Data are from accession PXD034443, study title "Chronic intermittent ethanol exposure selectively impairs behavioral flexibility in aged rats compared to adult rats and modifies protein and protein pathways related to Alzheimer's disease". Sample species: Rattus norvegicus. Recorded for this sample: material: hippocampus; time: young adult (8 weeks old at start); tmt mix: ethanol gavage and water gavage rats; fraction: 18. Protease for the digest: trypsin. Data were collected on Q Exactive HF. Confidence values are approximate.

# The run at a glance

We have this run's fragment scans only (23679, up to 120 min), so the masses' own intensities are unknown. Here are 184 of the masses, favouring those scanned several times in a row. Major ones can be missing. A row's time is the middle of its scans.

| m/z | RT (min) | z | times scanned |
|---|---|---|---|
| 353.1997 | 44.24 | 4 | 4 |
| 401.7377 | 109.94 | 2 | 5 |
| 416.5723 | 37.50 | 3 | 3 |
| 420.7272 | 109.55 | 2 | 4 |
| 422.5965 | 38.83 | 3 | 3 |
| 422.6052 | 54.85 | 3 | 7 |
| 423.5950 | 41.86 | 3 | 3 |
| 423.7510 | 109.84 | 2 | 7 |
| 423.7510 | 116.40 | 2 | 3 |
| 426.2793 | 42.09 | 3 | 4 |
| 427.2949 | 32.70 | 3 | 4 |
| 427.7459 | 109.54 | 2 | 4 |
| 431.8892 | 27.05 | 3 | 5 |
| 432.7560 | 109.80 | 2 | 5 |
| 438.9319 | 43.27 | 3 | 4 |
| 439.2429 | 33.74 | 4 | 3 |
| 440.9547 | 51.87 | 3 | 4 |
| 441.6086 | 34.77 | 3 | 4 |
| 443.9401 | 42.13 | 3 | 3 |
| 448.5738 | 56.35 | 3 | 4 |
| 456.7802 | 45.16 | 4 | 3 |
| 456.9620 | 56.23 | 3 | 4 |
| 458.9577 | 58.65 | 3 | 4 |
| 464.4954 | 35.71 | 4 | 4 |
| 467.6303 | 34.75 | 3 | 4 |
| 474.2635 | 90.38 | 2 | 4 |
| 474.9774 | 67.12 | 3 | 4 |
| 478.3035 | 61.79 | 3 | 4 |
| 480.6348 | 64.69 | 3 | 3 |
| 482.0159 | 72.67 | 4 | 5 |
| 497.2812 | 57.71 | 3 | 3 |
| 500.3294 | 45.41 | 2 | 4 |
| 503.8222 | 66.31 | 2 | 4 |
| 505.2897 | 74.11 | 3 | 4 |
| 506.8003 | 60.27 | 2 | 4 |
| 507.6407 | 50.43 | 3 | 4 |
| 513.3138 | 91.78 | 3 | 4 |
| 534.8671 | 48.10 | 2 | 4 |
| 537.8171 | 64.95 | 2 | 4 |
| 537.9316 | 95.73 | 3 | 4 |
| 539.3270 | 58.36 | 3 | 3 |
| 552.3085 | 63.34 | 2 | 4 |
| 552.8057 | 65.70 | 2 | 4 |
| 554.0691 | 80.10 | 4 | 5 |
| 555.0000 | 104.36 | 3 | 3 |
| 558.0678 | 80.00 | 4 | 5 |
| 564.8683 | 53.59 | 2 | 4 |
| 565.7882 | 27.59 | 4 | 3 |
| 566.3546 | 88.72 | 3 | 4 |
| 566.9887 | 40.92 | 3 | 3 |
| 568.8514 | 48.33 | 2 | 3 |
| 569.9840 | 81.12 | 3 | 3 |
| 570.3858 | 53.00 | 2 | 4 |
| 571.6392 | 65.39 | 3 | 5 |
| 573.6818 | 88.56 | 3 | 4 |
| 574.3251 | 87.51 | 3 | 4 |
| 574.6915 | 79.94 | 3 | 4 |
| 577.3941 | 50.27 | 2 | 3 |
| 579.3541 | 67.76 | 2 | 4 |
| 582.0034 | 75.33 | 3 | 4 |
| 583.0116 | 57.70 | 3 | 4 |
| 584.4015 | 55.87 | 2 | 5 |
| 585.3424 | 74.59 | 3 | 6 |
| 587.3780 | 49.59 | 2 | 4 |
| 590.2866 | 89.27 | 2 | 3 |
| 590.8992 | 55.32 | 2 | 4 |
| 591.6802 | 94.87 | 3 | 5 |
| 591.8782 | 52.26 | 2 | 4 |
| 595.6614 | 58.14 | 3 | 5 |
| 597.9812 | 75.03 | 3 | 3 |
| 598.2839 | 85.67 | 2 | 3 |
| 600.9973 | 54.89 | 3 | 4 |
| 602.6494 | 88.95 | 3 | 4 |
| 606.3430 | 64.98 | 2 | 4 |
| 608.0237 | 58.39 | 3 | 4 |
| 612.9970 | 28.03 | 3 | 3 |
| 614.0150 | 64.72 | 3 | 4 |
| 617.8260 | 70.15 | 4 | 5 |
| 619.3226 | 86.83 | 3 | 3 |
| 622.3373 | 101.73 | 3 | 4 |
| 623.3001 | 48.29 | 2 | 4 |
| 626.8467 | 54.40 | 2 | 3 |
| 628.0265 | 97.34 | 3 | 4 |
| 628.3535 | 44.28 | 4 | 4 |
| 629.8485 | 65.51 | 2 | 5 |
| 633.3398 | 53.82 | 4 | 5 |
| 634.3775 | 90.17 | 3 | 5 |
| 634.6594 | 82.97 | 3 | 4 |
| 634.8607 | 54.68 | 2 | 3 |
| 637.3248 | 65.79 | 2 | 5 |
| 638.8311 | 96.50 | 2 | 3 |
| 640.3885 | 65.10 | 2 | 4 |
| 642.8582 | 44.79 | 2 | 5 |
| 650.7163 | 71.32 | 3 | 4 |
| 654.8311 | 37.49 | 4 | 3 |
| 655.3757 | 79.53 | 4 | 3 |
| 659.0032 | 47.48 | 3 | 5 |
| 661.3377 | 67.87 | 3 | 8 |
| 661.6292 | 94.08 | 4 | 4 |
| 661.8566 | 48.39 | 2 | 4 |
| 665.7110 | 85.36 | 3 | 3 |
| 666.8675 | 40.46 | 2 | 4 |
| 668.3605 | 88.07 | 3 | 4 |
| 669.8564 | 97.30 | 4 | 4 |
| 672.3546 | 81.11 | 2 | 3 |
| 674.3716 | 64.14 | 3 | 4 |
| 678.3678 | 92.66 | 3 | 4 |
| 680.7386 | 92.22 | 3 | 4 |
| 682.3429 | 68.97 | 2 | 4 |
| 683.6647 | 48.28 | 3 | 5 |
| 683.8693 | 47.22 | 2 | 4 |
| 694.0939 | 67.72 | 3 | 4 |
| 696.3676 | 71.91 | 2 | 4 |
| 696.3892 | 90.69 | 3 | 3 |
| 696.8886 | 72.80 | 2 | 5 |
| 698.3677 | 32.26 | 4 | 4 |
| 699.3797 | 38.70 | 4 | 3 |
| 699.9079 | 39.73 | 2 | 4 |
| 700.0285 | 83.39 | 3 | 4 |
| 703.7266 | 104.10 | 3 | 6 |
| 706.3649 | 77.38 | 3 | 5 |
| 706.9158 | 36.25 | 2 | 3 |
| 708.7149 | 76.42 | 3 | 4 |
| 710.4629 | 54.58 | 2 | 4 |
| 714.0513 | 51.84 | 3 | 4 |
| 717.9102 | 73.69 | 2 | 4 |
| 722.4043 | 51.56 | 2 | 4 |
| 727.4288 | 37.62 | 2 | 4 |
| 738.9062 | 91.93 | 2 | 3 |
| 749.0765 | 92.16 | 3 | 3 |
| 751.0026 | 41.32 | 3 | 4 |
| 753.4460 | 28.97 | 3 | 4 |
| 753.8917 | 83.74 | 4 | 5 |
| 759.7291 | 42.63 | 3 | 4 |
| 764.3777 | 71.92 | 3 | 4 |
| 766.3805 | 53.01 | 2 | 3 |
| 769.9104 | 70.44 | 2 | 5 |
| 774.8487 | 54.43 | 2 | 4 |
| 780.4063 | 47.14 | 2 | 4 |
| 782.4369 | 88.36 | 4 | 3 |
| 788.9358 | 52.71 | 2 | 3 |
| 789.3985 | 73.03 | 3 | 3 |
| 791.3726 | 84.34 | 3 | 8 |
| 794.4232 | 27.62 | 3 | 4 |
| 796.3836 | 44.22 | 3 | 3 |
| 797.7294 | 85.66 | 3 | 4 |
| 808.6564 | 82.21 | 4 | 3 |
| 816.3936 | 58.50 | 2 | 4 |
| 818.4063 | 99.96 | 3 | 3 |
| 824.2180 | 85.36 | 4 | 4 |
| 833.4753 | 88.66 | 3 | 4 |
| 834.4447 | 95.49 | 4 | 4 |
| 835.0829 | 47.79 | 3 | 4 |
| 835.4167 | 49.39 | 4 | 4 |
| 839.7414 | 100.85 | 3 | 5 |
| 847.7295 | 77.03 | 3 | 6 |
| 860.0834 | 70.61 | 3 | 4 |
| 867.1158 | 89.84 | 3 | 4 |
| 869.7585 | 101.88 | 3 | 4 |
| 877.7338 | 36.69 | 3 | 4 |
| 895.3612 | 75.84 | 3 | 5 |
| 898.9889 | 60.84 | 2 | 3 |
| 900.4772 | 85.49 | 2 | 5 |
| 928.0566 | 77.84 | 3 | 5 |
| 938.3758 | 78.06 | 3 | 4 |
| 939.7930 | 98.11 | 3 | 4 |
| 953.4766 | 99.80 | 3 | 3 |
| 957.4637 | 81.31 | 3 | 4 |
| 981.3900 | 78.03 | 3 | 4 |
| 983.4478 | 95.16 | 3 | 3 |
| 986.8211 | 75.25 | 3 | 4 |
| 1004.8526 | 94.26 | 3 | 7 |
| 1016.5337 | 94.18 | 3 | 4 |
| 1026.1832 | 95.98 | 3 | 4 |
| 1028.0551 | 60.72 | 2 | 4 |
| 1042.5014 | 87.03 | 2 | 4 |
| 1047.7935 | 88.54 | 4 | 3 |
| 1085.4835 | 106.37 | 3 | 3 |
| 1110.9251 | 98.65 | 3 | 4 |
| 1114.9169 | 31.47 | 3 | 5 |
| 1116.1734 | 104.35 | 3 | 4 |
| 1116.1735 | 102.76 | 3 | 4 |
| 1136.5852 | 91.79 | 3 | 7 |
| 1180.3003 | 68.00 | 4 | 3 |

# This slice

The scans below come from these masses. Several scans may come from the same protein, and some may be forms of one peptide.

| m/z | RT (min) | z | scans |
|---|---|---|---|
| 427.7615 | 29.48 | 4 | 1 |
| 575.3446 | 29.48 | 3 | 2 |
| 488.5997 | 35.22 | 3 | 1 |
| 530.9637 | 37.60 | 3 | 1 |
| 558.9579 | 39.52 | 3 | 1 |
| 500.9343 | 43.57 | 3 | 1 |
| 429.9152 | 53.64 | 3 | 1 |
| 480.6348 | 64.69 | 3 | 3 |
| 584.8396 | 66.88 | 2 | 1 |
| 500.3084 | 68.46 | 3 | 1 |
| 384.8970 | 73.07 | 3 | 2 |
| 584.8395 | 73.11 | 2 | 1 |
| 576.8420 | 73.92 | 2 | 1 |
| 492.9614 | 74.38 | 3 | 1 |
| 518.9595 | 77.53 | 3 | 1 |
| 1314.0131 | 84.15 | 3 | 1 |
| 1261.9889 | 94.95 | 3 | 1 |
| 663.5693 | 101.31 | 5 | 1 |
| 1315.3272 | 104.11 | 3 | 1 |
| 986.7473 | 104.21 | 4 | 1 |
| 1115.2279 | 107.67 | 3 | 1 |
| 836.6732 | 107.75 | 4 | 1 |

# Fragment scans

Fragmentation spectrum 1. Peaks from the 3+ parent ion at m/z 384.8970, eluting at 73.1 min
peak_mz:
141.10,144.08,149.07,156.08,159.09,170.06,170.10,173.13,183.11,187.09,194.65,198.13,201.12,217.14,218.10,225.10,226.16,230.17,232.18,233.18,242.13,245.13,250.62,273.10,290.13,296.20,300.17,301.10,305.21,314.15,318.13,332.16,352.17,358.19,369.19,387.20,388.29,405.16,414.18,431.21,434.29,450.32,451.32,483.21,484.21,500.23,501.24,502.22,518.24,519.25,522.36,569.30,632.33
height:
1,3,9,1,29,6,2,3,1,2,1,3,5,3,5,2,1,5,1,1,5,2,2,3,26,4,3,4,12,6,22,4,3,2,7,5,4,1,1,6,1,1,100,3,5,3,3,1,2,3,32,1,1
Peaks accounted for: 451.32: y1 +K[+304.2071] | 226.16: y1(2+) | 522.36: y2 +A | 318.13: b2 +WM | 431.21: b3 +L | 518.24: b4 +S | 434.29: y1-17 | 500.23: b4-18 | 290.13: a2 | 173.13: int LS-28 | 183.11: int LS-18 | 201.12: int LS | 217.14: int ML-28 | 245.13: int ML | 314.15: int MLS-18 | 332.16: int MLS | 159.09: immonium W | 305.21: whole tag
Assignment: WMLSLAK[+304.2071], 0.98
Source protein: 2',3'-cyclic-nucleotide 3'-phosphodiesterase (Cnp, P13233)

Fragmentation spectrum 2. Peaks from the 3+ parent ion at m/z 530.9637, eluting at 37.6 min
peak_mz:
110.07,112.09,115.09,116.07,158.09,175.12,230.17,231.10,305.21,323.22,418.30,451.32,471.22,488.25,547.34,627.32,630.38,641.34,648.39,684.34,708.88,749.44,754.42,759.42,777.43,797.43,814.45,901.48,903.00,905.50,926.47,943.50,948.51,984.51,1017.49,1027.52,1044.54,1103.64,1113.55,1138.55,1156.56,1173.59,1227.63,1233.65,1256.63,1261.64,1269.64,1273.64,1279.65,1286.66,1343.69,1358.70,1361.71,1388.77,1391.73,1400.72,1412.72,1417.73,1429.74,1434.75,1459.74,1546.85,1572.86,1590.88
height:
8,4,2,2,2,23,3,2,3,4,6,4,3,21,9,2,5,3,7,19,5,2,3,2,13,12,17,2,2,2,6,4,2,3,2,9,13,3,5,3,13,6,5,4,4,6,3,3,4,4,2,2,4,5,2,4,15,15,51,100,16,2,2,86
Peaks accounted for: 175.12: y1 +R | 488.25: y4 +PSE | 814.45: y7 +LGR | 943.50: y8 +E | 1044.54: y9 +T | 1173.59: y10 +E | 418.30: b1 +[+304.2071]-L | 547.34: b2 +E | 648.39: b3 +T | 777.43: b4 +E | 1103.64: b7 +LGR | 158.09: y1-17 | 471.22: y4-17 | 627.32: y5-17 | 684.34: y6-17 | 797.43: y7-17 | 926.47: y8-17 | 1027.52: y9-17 | 1156.56: y10-17 | 630.38: b3-18 | 759.42: b4-18 | 749.44: a4 | 1590.88: p | 112.09: immonium R-17 | 305.21: whole tag
Assignment: [+304.2071]-LETELGRPSER, 0.99
Source protein: SET binding factor 1 (Sbf1, M0RAP5)

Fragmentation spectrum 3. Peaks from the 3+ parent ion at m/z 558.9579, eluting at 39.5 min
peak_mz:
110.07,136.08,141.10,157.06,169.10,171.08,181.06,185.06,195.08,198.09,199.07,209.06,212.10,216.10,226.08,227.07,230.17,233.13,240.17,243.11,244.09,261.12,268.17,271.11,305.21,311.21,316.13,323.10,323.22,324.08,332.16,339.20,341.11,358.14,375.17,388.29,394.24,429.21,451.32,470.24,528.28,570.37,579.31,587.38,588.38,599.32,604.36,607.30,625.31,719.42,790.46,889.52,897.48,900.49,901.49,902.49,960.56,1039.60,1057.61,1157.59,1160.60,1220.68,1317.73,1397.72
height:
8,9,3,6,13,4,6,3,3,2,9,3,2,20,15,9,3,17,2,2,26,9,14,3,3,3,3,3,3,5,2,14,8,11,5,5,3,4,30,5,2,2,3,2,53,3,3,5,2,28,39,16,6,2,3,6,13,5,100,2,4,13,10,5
Peaks accounted for: 451.32: y1 +K[+304.2071] | 588.38: y2 +H | 719.42: y3 +M | 790.46: y4 +A | 889.52: y5 +V | 960.56: y6 +A | 1057.61: y7 +P | 1220.68: y8 +Y | 1317.73: y9 +P | 244.09: b2 +NE | 358.14: b3 +N | 570.37: y2-18 | 226.08: b2-18 | 227.07: b2-17 | 341.11: b3-17 | 216.10: a2 | 141.10: int PA-28 | 169.10: int PA | 212.10: int NP | 233.13: int PY-28 | 261.12: int PY | 268.17: int PAV | 332.16: int YPA | 339.20: int PAVA | 375.17: int NPY | 429.21: int PYPA | 470.24: int PAVAM | 528.28: int PYPAV | 599.32: int PYPAVA | 607.30: int PAVAMH | 110.07: immonium H | 136.08: immonium Y | 305.21: whole tag
Assignment: NENPYPAVAMHK[+304.2071], 0.99
Source protein: SET binding factor 1 (Sbf1, M0RAP5)

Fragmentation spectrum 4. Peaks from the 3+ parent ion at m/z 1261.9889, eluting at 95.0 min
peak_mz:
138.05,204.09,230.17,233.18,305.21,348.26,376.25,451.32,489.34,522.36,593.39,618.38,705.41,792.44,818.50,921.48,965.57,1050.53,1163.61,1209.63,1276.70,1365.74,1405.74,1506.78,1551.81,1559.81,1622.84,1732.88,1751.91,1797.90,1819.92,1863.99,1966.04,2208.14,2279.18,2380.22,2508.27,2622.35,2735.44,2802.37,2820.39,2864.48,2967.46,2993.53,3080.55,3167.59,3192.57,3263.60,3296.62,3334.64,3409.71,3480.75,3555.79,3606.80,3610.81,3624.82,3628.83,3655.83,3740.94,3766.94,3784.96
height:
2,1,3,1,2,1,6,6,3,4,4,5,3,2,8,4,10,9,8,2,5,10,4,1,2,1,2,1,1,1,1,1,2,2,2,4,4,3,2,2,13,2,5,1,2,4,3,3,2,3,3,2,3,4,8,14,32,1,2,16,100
Peaks accounted for: 451.32: y1 +K[+304.2071] | 522.36: y2 +A | 593.39: y3 +A | 818.50: y5 +PQ | 965.57: y6 +F | 1365.74: y9 +RED | 1551.81: y11 +AD | 1622.84: y12 +A | 1863.99: y14 +LQ | 2508.27: y20 | 376.25: b1 +[+304.2071]-A | 489.34: b2 +L | 618.38: b3 +E | 705.41: b4 +S | 792.44: b5 +S | 921.48: b6 +E | 1050.53: b7 +E | 1163.61: b8 +L | 1276.70: b9 +L | 1405.74: b10 +E | 1506.78: b11 +T | 1819.92: b14 +ANQ | 1732.88: y13-18 | 1559.81: b12-18 | 2802.37: b23-17 | 348.26: a1 | 305.21: whole tag
Assignment: [+304.2071]-ALESSEELLETANQTLQAADREDFPQAAK[+304.2071], 0.99
Source protein: Fibronectin type III and SPRY domain-containing protein 1 (Fsd1, A0A9K3Y875)

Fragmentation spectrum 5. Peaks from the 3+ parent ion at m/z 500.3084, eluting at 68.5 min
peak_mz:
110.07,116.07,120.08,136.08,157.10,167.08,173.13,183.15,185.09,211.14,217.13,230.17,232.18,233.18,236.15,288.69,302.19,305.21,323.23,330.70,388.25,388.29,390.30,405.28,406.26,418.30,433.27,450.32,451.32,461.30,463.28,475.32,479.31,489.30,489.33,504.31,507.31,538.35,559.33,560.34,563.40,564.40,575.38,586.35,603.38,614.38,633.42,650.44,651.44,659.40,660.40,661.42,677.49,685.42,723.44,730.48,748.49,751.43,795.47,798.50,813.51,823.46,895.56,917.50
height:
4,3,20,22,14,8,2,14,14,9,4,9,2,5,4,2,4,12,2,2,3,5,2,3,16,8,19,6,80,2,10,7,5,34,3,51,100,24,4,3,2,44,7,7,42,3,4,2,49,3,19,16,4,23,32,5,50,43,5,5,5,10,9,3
Peaks accounted for: 451.32: y1 +K[+304.2071] | 564.40: y2 +L | 651.44: y3 +S | 748.49: y4 +P | 895.56: y5 +F | 406.26: b1 +[+304.2071]-T | 507.31: b2 +T | 751.43: b4 +PF | 633.42: y3-18 | 730.48: y4-18 | 489.30: b2-18 | 586.35: b3-18 | 917.50: b6-18 | 479.31: a2 | 723.44: a4 | 157.10: int PS-28 | 167.08: int PS-18 | 185.09: int PS | 120.08: immonium F | 305.21: whole tag
Assignment: [+304.2071]-TTPFPSLK[+304.2071], 0.99
Source protein: MAP kinase-activating death domain protein (Madd, O08873)
Further peaks fit a co-eluting peptide: [+304.2071]-IGQGYLIK[+304.2071] (3+, m/z 500.65): 475.32: b2 | 603.38: b3 | 660.40: b4 | 677.49: y3 | 823.46: b5

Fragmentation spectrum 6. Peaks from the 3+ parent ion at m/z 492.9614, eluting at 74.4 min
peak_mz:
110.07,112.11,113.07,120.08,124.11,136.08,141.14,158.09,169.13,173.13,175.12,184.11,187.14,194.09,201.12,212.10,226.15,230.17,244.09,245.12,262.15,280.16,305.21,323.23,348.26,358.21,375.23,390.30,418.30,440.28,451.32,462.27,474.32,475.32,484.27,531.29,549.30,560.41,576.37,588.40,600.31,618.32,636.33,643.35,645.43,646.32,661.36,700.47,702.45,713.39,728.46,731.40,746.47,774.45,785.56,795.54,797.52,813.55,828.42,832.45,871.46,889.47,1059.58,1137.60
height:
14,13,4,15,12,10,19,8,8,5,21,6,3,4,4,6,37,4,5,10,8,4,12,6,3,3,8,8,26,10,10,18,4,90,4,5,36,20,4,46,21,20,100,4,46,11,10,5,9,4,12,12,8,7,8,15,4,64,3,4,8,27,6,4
Peaks accounted for: 175.12: y1 +R | 262.15: y2 +S | 375.23: y3 +L | 462.27: y4 +S | 549.30: y5 +S | 618.32: y6 +S[-18.0106] | 731.40: y7 +L | 832.45: y8 +T | 889.47: y9 +G | 1059.58: y11 +GL | 418.30: b1 +[+304.2071]-L | 475.32: b2 +G | 588.40: b3 +L | 645.43: b4 +G | 746.47: b5 +T | 158.09: y1-17 | 245.12: y2-17 | 358.21: y3-17 | 531.29: y5-18 | 600.31: y6-18 | 713.39: y7-18 | 871.46: y9-18 | 728.46: b5-18 | 390.30: a1 | 560.41: a3 | 173.13: int SL-28 | 201.12: int SL | 244.09: int S[-18.0106]SS | 305.21: whole tag
Assignment: [+304.2071]-LGLGTLS[-18.0106]SSLSR, 0.80
Source protein: SET binding factor 1 (Sbf1, M0RAP5), if the peptide is right

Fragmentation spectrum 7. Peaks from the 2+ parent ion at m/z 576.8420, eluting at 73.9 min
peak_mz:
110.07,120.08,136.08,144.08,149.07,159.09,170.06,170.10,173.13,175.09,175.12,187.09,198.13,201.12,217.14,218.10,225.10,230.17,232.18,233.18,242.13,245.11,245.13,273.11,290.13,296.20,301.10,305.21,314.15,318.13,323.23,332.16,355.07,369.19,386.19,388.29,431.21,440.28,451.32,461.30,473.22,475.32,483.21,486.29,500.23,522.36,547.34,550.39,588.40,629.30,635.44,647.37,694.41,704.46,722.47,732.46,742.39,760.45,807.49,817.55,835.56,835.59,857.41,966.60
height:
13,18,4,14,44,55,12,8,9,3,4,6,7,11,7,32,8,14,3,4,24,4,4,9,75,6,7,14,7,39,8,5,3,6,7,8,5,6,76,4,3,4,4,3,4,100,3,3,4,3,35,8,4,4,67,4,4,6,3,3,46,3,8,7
The same neutral mass as scan 1, at another charge. Recurring here: that scan's b2, b3, y1 and y2.
Peaks accounted for: 451.32: y1 +K[+304.2071] | 522.36: y2 +A | 635.44: y3 +L | 722.47: y4 +S | 835.56: y5 +L | 966.60: y6 +M | 318.13: b2 +WM | 431.21: b3 +L | 704.46: y4-18 | 817.55: y5-18 | 500.23: b4-18 | 290.13: a2 | 173.13: int LS-28 | 201.12: int LS | 217.14: int ML-28 | 245.13: int ML | 314.15: int MLS-18 | 332.16: int MLS | 159.09: immonium W | 305.21: whole tag
Assignment: WMLSLAK[+304.2071], 0.99
Source protein: 2',3'-cyclic-nucleotide 3'-phosphodiesterase (Cnp, P13233)

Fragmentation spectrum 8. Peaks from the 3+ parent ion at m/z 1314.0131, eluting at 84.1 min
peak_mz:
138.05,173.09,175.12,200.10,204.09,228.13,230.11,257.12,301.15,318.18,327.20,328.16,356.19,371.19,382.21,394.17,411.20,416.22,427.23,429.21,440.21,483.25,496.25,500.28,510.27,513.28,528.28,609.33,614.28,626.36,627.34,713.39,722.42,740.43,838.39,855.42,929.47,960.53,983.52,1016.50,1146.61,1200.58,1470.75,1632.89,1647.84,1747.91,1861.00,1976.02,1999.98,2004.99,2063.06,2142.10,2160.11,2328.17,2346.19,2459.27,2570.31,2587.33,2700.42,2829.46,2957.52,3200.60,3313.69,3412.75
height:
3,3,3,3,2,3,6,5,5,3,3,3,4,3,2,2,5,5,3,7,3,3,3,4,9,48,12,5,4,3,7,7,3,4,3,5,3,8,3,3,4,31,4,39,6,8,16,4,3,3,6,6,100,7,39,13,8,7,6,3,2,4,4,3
Peaks accounted for: 175.12: y1 +R | 416.22: y4 +PGS | 513.28: y5 +P | 626.36: y6 +L | 713.39: y7 +S | 929.47: y9 +SE | 1016.50: y10 +S | 1200.58: y12 +PS | 1632.89: y13 +K[+304.2071] | 1747.91: y14 +D | 1861.00: y15 +L | 1976.02: y16 +D | 2063.06: y17 +S | 2160.11: y18 +P | 2346.19: y19 +W | 2459.27: y20 +L | 2587.33: y21 +Q | 2700.42: y22 +L | 2829.46: y23 +E | 2957.52: y24 +Q | 3200.60: y26 +NE | 3313.69: y27 +L | 3412.75: y28 +V | 173.09: b2 +TA | 230.11: b3 +G | 301.15: b4 +A | 429.21: b5 +Q | 528.28: b6 +V | 627.34: b7 +V | 740.43: b8 +L | 983.52: b10 +NE | 200.10: y4-17(2+) | 496.25: y5-17 | 2142.10: y18-18 | 2328.17: y19-18 | 2570.31: y21-17 | 1470.75: y24-17(2+) | 411.20: b5-18 | 510.27: b6-18 | 609.33: b7-18 | 722.42: b8-18 | 500.28: a6 | 228.13: int QV | 257.12: int GAQ | 327.20: int QVV | 328.16: int AGAQ | 356.19: int GAQV | 371.19: int QEL | 960.53: int PSDLDK[+304.2071]
Assignment: TAGAQVVLNEQELQLWPSDLDK[+304.2071]PSSSESLPPGSR, 0.99
Source protein: 2',3'-cyclic-nucleotide 3'-phosphodiesterase (Cnp, P13233)

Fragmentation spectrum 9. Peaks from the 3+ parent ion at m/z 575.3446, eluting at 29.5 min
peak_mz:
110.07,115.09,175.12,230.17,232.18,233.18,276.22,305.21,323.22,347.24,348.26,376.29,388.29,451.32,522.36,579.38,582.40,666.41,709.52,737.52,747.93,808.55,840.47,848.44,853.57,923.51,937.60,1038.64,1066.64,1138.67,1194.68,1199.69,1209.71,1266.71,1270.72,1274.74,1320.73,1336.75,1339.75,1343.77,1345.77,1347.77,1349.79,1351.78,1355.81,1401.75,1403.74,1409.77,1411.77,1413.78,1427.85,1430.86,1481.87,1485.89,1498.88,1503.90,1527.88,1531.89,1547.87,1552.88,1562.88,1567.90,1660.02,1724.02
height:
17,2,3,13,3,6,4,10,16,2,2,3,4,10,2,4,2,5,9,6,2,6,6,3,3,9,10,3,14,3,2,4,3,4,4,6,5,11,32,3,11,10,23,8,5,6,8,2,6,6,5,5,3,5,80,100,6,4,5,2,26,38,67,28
Peaks accounted for: 451.32: y1 +K[+304.2071] | 522.36: y2 +A | 579.38: y3 +G | 666.41: y4 +S | 840.47: y6 +SS | 737.52: b1 +[+304.2071]-K[+304.2071] | 923.51: y7-64 | 1138.67: b6-64 | 1209.71: b7-64 | 709.52: a1 | 1724.02: p | 305.21: whole tag
Assignment: [+304.2071]-K[+304.2071]M[+15.9949]SSSGAK[+304.2071], 0.90
Source protein: 2',3'-cyclic-nucleotide 3'-phosphodiesterase (Cnp, P13233)

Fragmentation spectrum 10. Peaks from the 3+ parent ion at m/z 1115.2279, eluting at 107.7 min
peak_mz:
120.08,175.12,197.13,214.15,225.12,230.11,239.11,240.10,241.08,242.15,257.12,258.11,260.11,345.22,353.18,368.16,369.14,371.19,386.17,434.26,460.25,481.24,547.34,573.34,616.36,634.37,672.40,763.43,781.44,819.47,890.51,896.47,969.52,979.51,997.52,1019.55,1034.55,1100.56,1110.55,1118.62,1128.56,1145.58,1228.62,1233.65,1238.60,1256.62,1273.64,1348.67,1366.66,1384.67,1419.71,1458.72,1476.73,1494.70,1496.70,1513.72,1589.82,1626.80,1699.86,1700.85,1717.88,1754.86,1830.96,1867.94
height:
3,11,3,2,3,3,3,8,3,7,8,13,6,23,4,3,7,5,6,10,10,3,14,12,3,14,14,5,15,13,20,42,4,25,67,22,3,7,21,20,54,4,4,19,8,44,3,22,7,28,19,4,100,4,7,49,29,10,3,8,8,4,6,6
Peaks accounted for: 175.12: y1 +R | 345.22: y3 +AV | 460.25: y4 +D | 573.34: y5 +I | 672.40: y6 +V | 819.47: y7 +F | 890.51: y8 +A | 1019.55: y9 +E | 1118.62: y10 +V | 1233.65: y11 +D | 1348.67: y12 +D | 1419.71: y13 +A | 1476.73: y14 +G | 1589.82: y15 +I | 1717.88: y16 +Q | 1830.96: y17 +L | 434.26: b1 +[+304.2071]-E | 547.34: b2 +I | 634.37: b3 +S | 781.44: b4 +F | 896.47: b5 +D | 997.52: b6 +T | 1128.56: b7 +M | 1256.62: b8 +Q | 1384.67: b9 +Q | 1513.72: b10 +E | 1626.80: b11 +L | 1754.86: b12 +Q | 1867.94: b13 +I | 1458.72: y14-18 | 1699.86: y16-18 | 1700.85: y16-17 | 616.36: b3-18 | 763.43: b4-18 | 979.51: b6-18 | 1110.55: b7-18 | 1238.60: b8-18 | 1366.66: b9-18 | 1496.70: b10-17 | 969.52: a6 | 1100.56: a7 | 1228.62: a8 | 214.15: int LQ-28 | 230.11: int QE-28 | 240.10: int QE-18 | 242.15: int LQ | 257.12: int QQ | 258.11: int QE | 260.11: int MQ | 353.18: int QEL-18 | 368.16: int QQE-18 | 371.19: int QEL | 386.17: int QQE | 120.08: immonium F
Assignment: [+304.2071]-EISFDTMQQELQIGADDVEAFVIDAVR, 0.99
Source protein: Eukaryotic translation initiation factor 3 subunit M (Eif3m, A6HNV6)

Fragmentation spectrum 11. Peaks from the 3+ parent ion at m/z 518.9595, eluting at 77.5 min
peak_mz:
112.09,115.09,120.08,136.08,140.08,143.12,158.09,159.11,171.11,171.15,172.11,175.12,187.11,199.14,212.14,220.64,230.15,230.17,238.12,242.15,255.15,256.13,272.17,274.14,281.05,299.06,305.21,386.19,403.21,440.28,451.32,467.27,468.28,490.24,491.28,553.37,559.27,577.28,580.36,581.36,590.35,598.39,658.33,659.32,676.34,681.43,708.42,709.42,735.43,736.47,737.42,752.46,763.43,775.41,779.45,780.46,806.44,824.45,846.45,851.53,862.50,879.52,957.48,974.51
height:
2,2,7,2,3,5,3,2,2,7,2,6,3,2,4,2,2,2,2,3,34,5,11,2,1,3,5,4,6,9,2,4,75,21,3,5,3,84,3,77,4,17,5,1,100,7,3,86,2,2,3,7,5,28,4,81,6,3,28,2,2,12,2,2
Peaks accounted for: 175.12: y1 +R | 272.17: y2 +P | 403.21: y3 +M | 490.24: y4 +S | 577.28: y5 +S | 676.34: y6 +V | 775.41: y7 +V | 846.45: y8 +A | 974.51: y9 +Q | 468.28: b1 +[+304.2071]-Y | 581.36: b2 +L | 709.42: b3 +Q | 780.46: b4 +A | 879.52: b5 +V | 158.09: y1-17 | 255.15: y2-17 | 386.19: y3-17 | 559.27: y5-18 | 658.33: y6-18 | 659.32: y6-17 | 957.48: y9-17 | 763.43: b4-17 | 862.50: b5-17 | 440.28: a1 | 553.37: a2 | 681.43: a3 | 752.46: a4 | 851.53: a5 | 143.12: int AV-28 | 159.11: int VS-28 | 171.11: int AV | 171.15: int VV-28 | 187.11: int VS | 199.14: int VV | 242.15: int LQ | 256.13: int VSS-18 | 274.14: int VSS | 112.09: immonium R-17 | 136.08: immonium Y | 305.21: whole tag
Assignment: [+304.2071]-YLQAVVSSMPR, 0.99
Source protein: SET binding factor 1 (Sbf1, M0RAP5)

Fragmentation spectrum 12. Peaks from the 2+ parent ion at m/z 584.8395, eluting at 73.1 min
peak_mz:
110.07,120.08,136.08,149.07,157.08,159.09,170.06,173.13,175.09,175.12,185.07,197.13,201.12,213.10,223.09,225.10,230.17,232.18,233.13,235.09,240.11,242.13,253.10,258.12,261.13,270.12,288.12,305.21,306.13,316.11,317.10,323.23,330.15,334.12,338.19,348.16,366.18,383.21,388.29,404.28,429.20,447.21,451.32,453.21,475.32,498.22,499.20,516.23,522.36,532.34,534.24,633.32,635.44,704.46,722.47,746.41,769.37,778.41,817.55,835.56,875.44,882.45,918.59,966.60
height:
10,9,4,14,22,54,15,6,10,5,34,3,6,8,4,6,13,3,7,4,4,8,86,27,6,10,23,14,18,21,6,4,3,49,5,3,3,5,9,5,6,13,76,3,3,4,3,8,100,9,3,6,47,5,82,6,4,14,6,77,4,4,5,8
Compared with scan 7, this peptide measures about 16.00 Da heavier. Recurring here: that scan's y1, y2, y3, y4 and y5. Moved by the same mass: scan 7's b2 to 334.12, b3 to 447.21.
Peaks accounted for: 451.32: y1 +K[+304.2071] | 522.36: y2 +A | 635.44: y3 +L | 722.47: y4 +S | 835.56: y5 +L | 334.12: b2 +WM[+15.9949] | 447.21: b3 +L | 534.24: b4 +S | 704.46: y4-18 | 817.55: y5-18 | 918.59: y6-64 | 270.12: b2-64 | 316.11: b2-18 | 383.21: b3-64 | 429.20: b3-18 | 516.23: b4-18 | 306.13: a2 | 173.13: int LS-28 | 201.12: int LS | 233.13: int M[+15.9949]L-28 | 261.13: int M[+15.9949]L | 330.15: int M[+15.9949]LS-18 | 348.16: int M[+15.9949]LS | 159.09: immonium W | 305.21: whole tag
Assignment: WM[+15.9949]LSLAK[+304.2071], 0.75; W[+15.9949]MLSLAK[+304.2071], 0.20
Source protein: 2',3'-cyclic-nucleotide 3'-phosphodiesterase (Cnp, P13233)

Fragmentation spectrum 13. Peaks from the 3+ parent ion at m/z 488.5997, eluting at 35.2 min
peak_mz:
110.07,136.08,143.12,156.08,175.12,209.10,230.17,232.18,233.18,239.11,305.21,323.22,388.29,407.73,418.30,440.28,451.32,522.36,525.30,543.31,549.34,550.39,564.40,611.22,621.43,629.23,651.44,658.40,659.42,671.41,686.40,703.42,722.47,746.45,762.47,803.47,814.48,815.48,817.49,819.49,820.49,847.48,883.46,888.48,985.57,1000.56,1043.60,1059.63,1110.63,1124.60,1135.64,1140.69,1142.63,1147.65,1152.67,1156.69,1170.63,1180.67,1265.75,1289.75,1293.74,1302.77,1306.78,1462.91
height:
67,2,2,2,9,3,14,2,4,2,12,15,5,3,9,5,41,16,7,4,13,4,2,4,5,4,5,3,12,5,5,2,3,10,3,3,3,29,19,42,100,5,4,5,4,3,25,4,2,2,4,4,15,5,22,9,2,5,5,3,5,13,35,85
Peaks accounted for: 451.32: y1 +K[+304.2071] | 564.40: y2 +L | 621.43: y3 +G | 722.47: y4 +T | 239.11: b2 +HT | 629.23: b5 +EC[+57.0215]T | 611.22: b5-18 | 110.07: immonium H | 305.21: whole tag
Assignment: HTEC[+57.0215]TLTGLK[+304.2071], 0.90
Source protein: Fibronectin type III and SPRY domain-containing protein 1 (Fsd1, A0A9K3Y875)

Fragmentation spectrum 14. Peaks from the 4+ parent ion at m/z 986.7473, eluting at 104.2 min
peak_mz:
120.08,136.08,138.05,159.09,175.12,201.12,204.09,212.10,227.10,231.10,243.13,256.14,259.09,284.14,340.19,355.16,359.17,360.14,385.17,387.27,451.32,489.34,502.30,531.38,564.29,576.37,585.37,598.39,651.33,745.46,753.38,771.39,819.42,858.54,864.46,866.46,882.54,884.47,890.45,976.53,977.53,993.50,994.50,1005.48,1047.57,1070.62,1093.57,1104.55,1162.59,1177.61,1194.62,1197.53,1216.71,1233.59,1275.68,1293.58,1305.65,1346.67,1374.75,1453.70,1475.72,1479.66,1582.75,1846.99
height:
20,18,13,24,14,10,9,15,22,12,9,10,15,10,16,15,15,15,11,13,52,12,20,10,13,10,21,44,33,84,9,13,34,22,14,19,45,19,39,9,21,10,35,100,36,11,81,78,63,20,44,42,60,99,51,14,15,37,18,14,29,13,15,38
Peaks accounted for: 451.32: y1 +K[+304.2071] | 598.39: y2 +F | 745.46: y3 +F | 858.54: y4 +I | 1216.71: y7 +PNF | 564.29: b3 +[+304.2071]-GSD | 651.33: b4 +S | 819.42: b6 +PA | 890.45: b7 +A | 1005.48: b8 +D | 1104.55: b9 +V | 1233.59: b10 +E | 1346.67: b11 +I | 1475.72: b12 +E | 201.12: int VT | 212.10: int PN | 227.10: int EP | 231.10: int TE | 243.13: int EI | 259.09: int EE | 340.19: int PEI | 355.16: int PAAD | 359.17: int PNF | 360.14: int TEE | 120.08: immonium F | 136.08: immonium Y
Assignment: [+304.2071]-GSDSPAADVEIEYVTEEPEIYEPNFIFFK[+304.2071], 0.99
Source protein: Splicing factor 3b, subunit 2 (Predicted), isoform CRA_a (Sf3b2, A6HZ38)

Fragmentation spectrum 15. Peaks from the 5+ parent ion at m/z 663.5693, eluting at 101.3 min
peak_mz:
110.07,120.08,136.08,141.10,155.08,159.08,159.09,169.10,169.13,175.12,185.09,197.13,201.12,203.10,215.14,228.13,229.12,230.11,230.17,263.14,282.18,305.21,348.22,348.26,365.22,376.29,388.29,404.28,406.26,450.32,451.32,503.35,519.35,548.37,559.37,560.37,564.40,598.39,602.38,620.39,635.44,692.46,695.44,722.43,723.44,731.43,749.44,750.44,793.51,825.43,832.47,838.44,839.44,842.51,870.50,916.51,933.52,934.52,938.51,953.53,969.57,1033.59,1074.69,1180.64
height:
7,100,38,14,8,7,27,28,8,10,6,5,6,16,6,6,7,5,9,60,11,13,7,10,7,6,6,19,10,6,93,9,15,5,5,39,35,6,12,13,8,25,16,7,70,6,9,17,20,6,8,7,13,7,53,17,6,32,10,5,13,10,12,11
Peaks accounted for: 451.32: y1 +K[+304.2071] | 564.40: y2 +L | 635.44: y3 +A | 692.46: y4 +G | 793.51: y5 +T | 1074.69: y8 +PAI | 404.28: b1 +[+304.2071]-V | 503.35: b2 +V | 560.37: b3 +G | 723.44: b4 +Y | 870.50: b5 +F | 969.57: b6 +V | 376.29: a1 | 695.44: a4 | 842.51: a5 | 141.10: int PA-28 | 155.08: int GP | 159.08: int TG | 169.10: int PA | 169.13: int PV-28 | 197.13: int PV | 215.14: int IT | 228.13: int GIG | 230.11: int TGA | 282.18: int PAI | 365.22: int PVPA | 120.08: immonium F | 136.08: immonium Y | 305.21: whole tag
Assignment: [+304.2071]-VVGYFVSGC[+57.0215]DPAIM[+15.9949]GIGPVPAITGALK[+304.2071], 0.90
Source protein: Acetyl-CoA acyltransferase 2 (Acaa2, A0A0G2K642)

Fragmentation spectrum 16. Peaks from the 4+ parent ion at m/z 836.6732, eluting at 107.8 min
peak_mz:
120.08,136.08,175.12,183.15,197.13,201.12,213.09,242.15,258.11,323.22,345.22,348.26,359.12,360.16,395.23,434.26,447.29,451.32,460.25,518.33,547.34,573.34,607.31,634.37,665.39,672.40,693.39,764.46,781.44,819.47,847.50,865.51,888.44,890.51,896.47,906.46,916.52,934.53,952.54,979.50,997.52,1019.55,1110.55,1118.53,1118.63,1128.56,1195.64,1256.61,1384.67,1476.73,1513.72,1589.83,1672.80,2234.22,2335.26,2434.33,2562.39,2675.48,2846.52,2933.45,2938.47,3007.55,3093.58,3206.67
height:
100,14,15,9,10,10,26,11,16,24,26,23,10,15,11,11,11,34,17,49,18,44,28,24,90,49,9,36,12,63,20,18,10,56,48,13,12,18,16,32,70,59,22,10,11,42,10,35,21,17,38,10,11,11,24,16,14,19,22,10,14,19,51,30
Same neutral mass as scan 10, in a different charge state and at about the same time. Shared peaks include that scan's y5, y6, y7, y8, y9, y10, y14 and y15.
Peaks accounted for: 175.12: y1 +R | 345.22: y3 +AV | 460.25: y4 +D | 573.34: y5 +I | 672.40: y6 +V | 819.47: y7 +F | 890.51: y8 +A | 1019.55: y9 +E | 1118.63: y10 +V | 1476.73: y14 | 1589.83: y15 +I | 434.26: b1 +[+304.2071]-E | 547.34: b2 +I | 634.37: b3 +S | 781.44: b4 +F | 896.47: b5 +D | 997.52: b6 +T | 1128.56: b7 +M | 1256.61: b8 +Q | 1384.67: b9 +Q | 1513.72: b10 +E | 979.50: b6-18 | 1110.55: b7-18 | 201.12: int IS | 242.15: int LQ | 258.11: int QE | 359.12: int GADD | 120.08: immonium F
Assignment: [+304.2071]-EISFDTMQQELQIGADDVEAFVIDAVR, 0.99
Source protein: Eukaryotic translation initiation factor 3 subunit M (Eif3m, A6HNV6)

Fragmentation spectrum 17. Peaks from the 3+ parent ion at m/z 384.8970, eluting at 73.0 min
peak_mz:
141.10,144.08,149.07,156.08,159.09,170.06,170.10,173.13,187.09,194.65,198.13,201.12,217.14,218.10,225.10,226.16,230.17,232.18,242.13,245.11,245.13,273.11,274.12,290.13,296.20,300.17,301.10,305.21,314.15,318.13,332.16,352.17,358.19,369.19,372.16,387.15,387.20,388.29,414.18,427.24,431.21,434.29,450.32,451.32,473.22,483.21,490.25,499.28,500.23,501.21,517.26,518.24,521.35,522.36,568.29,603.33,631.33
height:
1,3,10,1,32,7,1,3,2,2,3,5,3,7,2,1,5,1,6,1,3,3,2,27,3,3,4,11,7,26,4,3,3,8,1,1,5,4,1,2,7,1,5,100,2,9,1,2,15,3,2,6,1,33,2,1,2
The same precursor as scan 1 and at about the same time. Shared peaks include that scan's b2, b3, b4, y1, y1(2+) and y2.
Peaks accounted for: 451.32: y1 +K[+304.2071] | 226.16: y1(2+) | 522.36: y2 +A | 318.13: b2 +WM | 431.21: b3 +L | 518.24: b4 +S | 631.33: b5 +L | 434.29: y1-17 | 500.23: b4-18 | 290.13: a2 | 490.25: a4 | 603.33: a5 | 173.13: int LS-28 | 201.12: int LS | 217.14: int ML-28 | 245.13: int ML | 314.15: int MLS-18 | 332.16: int MLS | 159.09: immonium W | 305.21: whole tag
Assignment: WMLSLAK[+304.2071], 0.95
Source protein: 2',3'-cyclic-nucleotide 3'-phosphodiesterase (Cnp, P13233)

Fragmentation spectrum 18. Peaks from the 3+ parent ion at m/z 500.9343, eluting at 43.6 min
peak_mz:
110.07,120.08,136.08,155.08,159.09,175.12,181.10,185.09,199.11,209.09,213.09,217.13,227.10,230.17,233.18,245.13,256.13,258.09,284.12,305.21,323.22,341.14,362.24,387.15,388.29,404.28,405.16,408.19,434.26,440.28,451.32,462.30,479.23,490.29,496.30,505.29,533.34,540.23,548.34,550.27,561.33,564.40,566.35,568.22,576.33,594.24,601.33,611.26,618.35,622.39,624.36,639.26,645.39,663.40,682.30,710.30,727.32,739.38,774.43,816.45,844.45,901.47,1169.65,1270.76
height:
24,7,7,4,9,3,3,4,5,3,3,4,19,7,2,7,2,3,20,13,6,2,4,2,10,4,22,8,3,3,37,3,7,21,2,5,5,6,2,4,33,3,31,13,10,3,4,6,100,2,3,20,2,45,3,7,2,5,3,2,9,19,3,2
Peaks accounted for: 175.12: y1 +R | 496.30: y4 +ALH | 624.36: y5 +Q | 739.38: y6 +D | 434.26: b1 +[+304.2071]-E | 505.29: b2 +A | 576.33: b3 +A | 548.34: a3 | 110.07: immonium H | 159.09: immonium W | 305.21: whole tag
Assignment: [+304.2071]-EAAWDQALHR, 0.90
Source protein: von Willebrand factor A domain containing 5B2 (Vwa5b2, D4A7U5)

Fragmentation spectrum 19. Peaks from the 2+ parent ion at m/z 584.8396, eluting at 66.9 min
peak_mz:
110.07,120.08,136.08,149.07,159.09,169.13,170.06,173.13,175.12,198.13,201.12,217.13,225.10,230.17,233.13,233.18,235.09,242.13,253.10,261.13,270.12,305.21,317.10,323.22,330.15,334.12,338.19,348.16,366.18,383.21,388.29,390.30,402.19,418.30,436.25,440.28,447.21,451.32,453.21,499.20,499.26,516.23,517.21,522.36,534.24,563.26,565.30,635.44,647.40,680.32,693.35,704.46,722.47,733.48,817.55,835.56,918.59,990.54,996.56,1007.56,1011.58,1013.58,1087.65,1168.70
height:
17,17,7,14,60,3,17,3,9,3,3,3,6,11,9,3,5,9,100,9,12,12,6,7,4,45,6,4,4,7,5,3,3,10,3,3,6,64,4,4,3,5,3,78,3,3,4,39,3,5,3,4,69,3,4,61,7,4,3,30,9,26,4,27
Against scan 7, this peptide measures about 16.00 Da heavier. Shared peaks include that scan's y1, y2, y3, y4 and y5. Shifted by that mass: that scan's b2 to 334.12, b3 to 447.21.
Peaks accounted for: 451.32: y1 +K[+304.2071] | 522.36: y2 +A | 635.44: y3 +L | 722.47: y4 +S | 835.56: y5 +L | 334.12: b2 +WM[+15.9949] | 447.21: b3 +L | 534.24: b4 +S | 704.46: y4-18 | 817.55: y5-18 | 918.59: y6-64 | 270.12: b2-64 | 383.21: b3-64 | 516.23: b4-18 | 173.13: int LS-28 | 201.12: int LS | 233.13: int M[+15.9949]L-28 | 261.13: int M[+15.9949]L | 330.15: int M[+15.9949]LS-18 | 348.16: int M[+15.9949]LS | 159.09: immonium W | 305.21: whole tag
Assignment: WM[+15.9949]LSLAK[+304.2071], 0.98
Source protein: 2',3'-cyclic-nucleotide 3'-phosphodiesterase (Cnp, P13233)

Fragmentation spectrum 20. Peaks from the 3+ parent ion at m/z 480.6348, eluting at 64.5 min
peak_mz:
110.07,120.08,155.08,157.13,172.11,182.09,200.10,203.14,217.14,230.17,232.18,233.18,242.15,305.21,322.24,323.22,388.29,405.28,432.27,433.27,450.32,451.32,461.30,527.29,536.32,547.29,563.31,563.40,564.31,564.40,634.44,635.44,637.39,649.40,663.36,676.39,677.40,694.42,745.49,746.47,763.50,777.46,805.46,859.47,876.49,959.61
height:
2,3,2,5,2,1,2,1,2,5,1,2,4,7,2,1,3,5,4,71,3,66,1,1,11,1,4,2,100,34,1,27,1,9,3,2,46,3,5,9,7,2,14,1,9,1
Peaks accounted for: 451.32: y1 +K[+304.2071] | 564.40: y2 +L | 635.44: y3 +A | 763.50: y4 +Q | 433.27: b1 +[+304.2071]-Q | 564.31: b2 +M | 677.40: b3 +L | 805.46: b4 +Q | 876.49: b5 +A | 745.49: y4-18 | 746.47: y4-17 | 547.29: b2-17 | 859.47: b5-17 | 405.28: a1 | 536.32: a2 | 649.40: a3 | 777.46: a4 | 172.11: int QA-28 | 200.10: int QA | 242.15: int LQ | 305.21: whole tag
Assignment: [+304.2071]-QMLQALK[+304.2071], 0.99
Source protein: Fibronectin type III and SPRY domain-containing protein 1 (Fsd1, A0A9K3Y875)

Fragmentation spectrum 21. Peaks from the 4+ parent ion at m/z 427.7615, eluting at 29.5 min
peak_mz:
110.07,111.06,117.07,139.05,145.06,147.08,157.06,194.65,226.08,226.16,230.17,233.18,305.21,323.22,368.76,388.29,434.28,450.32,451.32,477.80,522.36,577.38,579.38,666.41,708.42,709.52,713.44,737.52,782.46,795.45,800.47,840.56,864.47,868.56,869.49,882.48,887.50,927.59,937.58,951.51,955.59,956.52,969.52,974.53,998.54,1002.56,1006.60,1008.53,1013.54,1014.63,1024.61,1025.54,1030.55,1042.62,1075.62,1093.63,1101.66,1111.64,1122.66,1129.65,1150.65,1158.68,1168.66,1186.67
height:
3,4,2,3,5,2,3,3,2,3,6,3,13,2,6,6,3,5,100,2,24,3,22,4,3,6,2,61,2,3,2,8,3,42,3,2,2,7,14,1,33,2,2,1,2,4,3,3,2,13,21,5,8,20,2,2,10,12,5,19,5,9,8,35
Relative to scan 9, the neutral mass is about 16.00 Da lighter. The peaks in common include scan 9's b1, y1, y2, y3 and y4.
Peaks accounted for: 451.32: y1 +K[+304.2071] | 226.16: y1(2+) | 522.36: y2 +A | 579.38: y3 +G | 666.41: y4 +S | 737.52: b1 +[+304.2071]-K[+304.2071] | 868.56: b2 +M | 955.59: b3 +S | 1042.62: b4 +S | 1129.65: b5 +S | 1186.67: b6 +G | 937.58: b3-18 | 1024.61: b4-18 | 1111.64: b5-18 | 1168.66: b6-18 | 709.52: a1 | 840.56: a2 | 927.59: a3 | 1014.63: a4 | 1101.66: a5 | 1158.68: a6 | 117.07: int SG-28 | 145.06: int SG | 305.21: whole tag
Assignment: [+304.2071]-K[+304.2071]MSSSGAK[+304.2071], 0.99
Source protein: 2',3'-cyclic-nucleotide 3'-phosphodiesterase (Cnp, P13233)

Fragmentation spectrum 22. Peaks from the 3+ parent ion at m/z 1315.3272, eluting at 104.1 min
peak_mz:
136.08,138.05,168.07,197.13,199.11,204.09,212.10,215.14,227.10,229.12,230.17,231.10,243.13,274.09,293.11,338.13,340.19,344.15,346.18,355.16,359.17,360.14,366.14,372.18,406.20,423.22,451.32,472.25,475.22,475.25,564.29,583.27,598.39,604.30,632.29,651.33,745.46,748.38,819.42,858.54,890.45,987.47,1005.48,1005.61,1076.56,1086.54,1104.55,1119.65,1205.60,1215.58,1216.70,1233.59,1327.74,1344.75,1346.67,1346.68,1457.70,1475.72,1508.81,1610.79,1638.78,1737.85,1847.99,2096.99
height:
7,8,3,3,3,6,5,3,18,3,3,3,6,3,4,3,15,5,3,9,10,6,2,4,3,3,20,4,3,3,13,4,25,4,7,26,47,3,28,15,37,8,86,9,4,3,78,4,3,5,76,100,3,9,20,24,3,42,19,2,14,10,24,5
Same neutral mass as scan 14, in a different charge state and at about the same time. The peaks in common include that scan's b10, b11, b12, y1, y2, y3, y4 and y7.
Peaks accounted for: 451.32: y1 +K[+304.2071] | 598.39: y2 +F | 745.46: y3 +F | 858.54: y4 +I | 1005.61: y5 +F | 1119.65: y6 +N | 1216.70: y7 +P | 1508.81: y9 +YE | 1847.99: y12 +PEI | 564.29: b3 +[+304.2071]-GSD | 651.33: b4 +S | 748.38: b5 +P | 819.42: b6 +A | 890.45: b7 +A | 1005.48: b8 +D | 1104.55: b9 +V | 1233.59: b10 +E | 1346.68: b11 +I | 1475.72: b12 +E | 1638.78: b13 +Y | 1737.85: b14 +V | 2096.99: b17 +TEE | 1327.74: y8-18 | 987.47: b8-18 | 1086.54: b9-18 | 1215.58: b10-18 | 1457.70: b12-18 | 1076.56: a9 | 1205.60: a10 | 1610.79: a13 | 199.11: int EP-28 | 212.10: int PN | 215.14: int EI-28 | 227.10: int EP | 229.12: int VE | 231.10: int TE | 243.13: int EI | 293.11: int EY | 340.19: int PEI | 344.15: int DVE | 355.16: int PAAD | 359.17: int PNF | 360.14: int TEE | 372.18: int EIE | 406.20: int IEY | 472.25: int PNFI | 583.27: int PAADVE | 632.29: int PEIYE | 136.08: immonium Y
Assignment: [+304.2071]-GSDSPAADVEIEYVTEEPEIYEPNFIFFK[+304.2071], 0.99
Source protein: Splicing factor 3b, subunit 2 (Predicted), isoform CRA_a (Sf3b2, A6HZ38)

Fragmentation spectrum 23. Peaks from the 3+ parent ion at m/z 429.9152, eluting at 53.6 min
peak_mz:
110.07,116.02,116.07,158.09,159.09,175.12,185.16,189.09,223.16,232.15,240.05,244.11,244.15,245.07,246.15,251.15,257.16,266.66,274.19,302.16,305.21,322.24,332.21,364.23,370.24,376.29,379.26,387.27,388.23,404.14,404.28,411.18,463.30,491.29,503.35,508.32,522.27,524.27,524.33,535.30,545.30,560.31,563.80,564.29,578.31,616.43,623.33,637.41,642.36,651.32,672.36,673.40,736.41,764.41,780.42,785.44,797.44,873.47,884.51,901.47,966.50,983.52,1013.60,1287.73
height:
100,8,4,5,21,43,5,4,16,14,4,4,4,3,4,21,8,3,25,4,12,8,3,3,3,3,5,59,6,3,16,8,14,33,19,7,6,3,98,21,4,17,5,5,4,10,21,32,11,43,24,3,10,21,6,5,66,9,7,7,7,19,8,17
Peaks accounted for: 175.12: y1 +R | 274.19: y2 +V | 387.27: y3 +I | 524.33: y4 +H | 637.41: y5 +L | 797.44: y6 +C[+57.0215] | 491.29: b1 +[+304.2071]-W | 651.32: b2 +C[+57.0215] | 764.41: b3 +L | 901.47: b4 +H | 158.09: y1-17 | 257.16: y2-17 | 370.24: y3-17 | 780.42: y6-17 | 463.30: a1 | 623.33: a2 | 736.41: a3 | 873.47: a4 | 1287.73: p | 223.16: int LH-28 | 251.15: int LH | 364.23: int LHI | 411.18: int C[+57.0215]LH | 524.27: int C[+57.0215]LHI | 110.07: immonium H | 159.09: immonium W | 305.21: whole tag
Assignment: [+304.2071]-WC[+57.0215]LHIVR, 0.99
Source protein: SET binding factor 1 (Sbf1, M0RAP5)
Further peaks fit a co-eluting peptide: [+304.2071]-VVIHFNVR (3+, m/z 429.93): 388.23: y3 | 503.35: b2 | 535.30: y4 | 616.43: b3 | 672.36: y5 | 785.44: y6 | 884.51: y7

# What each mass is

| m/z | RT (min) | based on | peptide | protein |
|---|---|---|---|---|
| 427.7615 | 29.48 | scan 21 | [+304.2071]-K[+304.2071]MSSSGAK[+304.2071] | Cnp |
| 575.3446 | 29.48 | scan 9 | [+304.2071]-K[+304.2071]M[+15.9949]SSSGAK[+304.2071] | Cnp |
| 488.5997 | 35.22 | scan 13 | HTEC[+57.0215]TLTGLK[+304.2071] | Fsd1 |
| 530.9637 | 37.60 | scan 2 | [+304.2071]-LETELGRPSER | Sbf1 |
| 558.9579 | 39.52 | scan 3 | NENPYPAVAMHK[+304.2071] | Sbf1 |
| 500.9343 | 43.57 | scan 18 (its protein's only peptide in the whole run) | [+304.2071]-EAAWDQALHR | Vwa5b2 (rests on one peptide) |
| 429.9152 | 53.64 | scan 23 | [+304.2071]-WC[+57.0215]LHIVR | Sbf1 |
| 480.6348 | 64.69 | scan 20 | [+304.2071]-QMLQALK[+304.2071] | Fsd1 |
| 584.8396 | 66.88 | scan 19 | WM[+15.9949]LSLAK[+304.2071] | Cnp |
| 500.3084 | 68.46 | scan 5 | [+304.2071]-TTPFPSLK[+304.2071] | Madd |
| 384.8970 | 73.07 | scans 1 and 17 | WMLSLAK[+304.2071] | Cnp |
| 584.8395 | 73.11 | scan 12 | WM[+15.9949]LSLAK[+304.2071] (site uncertain) | Cnp |
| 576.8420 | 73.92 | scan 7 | WMLSLAK[+304.2071] | Cnp |
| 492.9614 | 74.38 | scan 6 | [+304.2071]-LGLGTLS[-18.0106]SSLSR (uncertain) | Sbf1, if the peptide is right |
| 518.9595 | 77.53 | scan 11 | [+304.2071]-YLQAVVSSMPR | Sbf1 |
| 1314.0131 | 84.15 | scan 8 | TAGAQVVLNEQELQLWPSDLDK[+304.2071]PSSSESLPPGSR | Cnp |
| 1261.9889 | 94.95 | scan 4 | [+304.2071]-ALESSEELLETANQTLQAADREDFPQAAK[+304.2071] | Fsd1 |
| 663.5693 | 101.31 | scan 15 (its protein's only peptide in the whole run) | [+304.2071]-VVGYFVSGC[+57.0215]DPAIM[+15.9949]GIGPVPAITGALK[+304.2071] | Acaa2 (rests on one peptide) |
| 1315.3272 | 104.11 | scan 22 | [+304.2071]-GSDSPAADVEIEYVTEEPEIYEPNFIFFK[+304.2071] | Sf3b2 |
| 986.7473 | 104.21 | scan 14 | [+304.2071]-GSDSPAADVEIEYVTEEPEIYEPNFIFFK[+304.2071] | Sf3b2 |
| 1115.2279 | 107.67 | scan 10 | [+304.2071]-EISFDTMQQELQIGADDVEAFVIDAVR | Eif3m |
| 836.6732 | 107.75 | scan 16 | [+304.2071]-EISFDTMQQELQIGADDVEAFVIDAVR | Eif3m |

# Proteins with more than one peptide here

- Scans 1, 7, 8, 9, 12, 17, 19 and 21: 3 peptides of 2',3'-cyclic-nucleotide 3'-phosphodiesterase (Cnp, P13233). These scans cover residues 20-27, 294-327 and 379-385 of its 420 residues.
- Scans 2, 3, 11 and 23: 4 peptides of SET binding factor 1 (Sbf1, M0RAP5). These scans cover residues 384-390, 477-488, 1244-1254 and 1686-1696 of its 1893 residues. Scan 6 may belong here too.
- Scans 4, 13 and 20: 3 peptides of Fibronectin type III and SPRY domain-containing protein 1 (Fsd1, A0A9K3Y875). These scans cover residues 90-118, 154-160 and 227-236 of its 496 residues.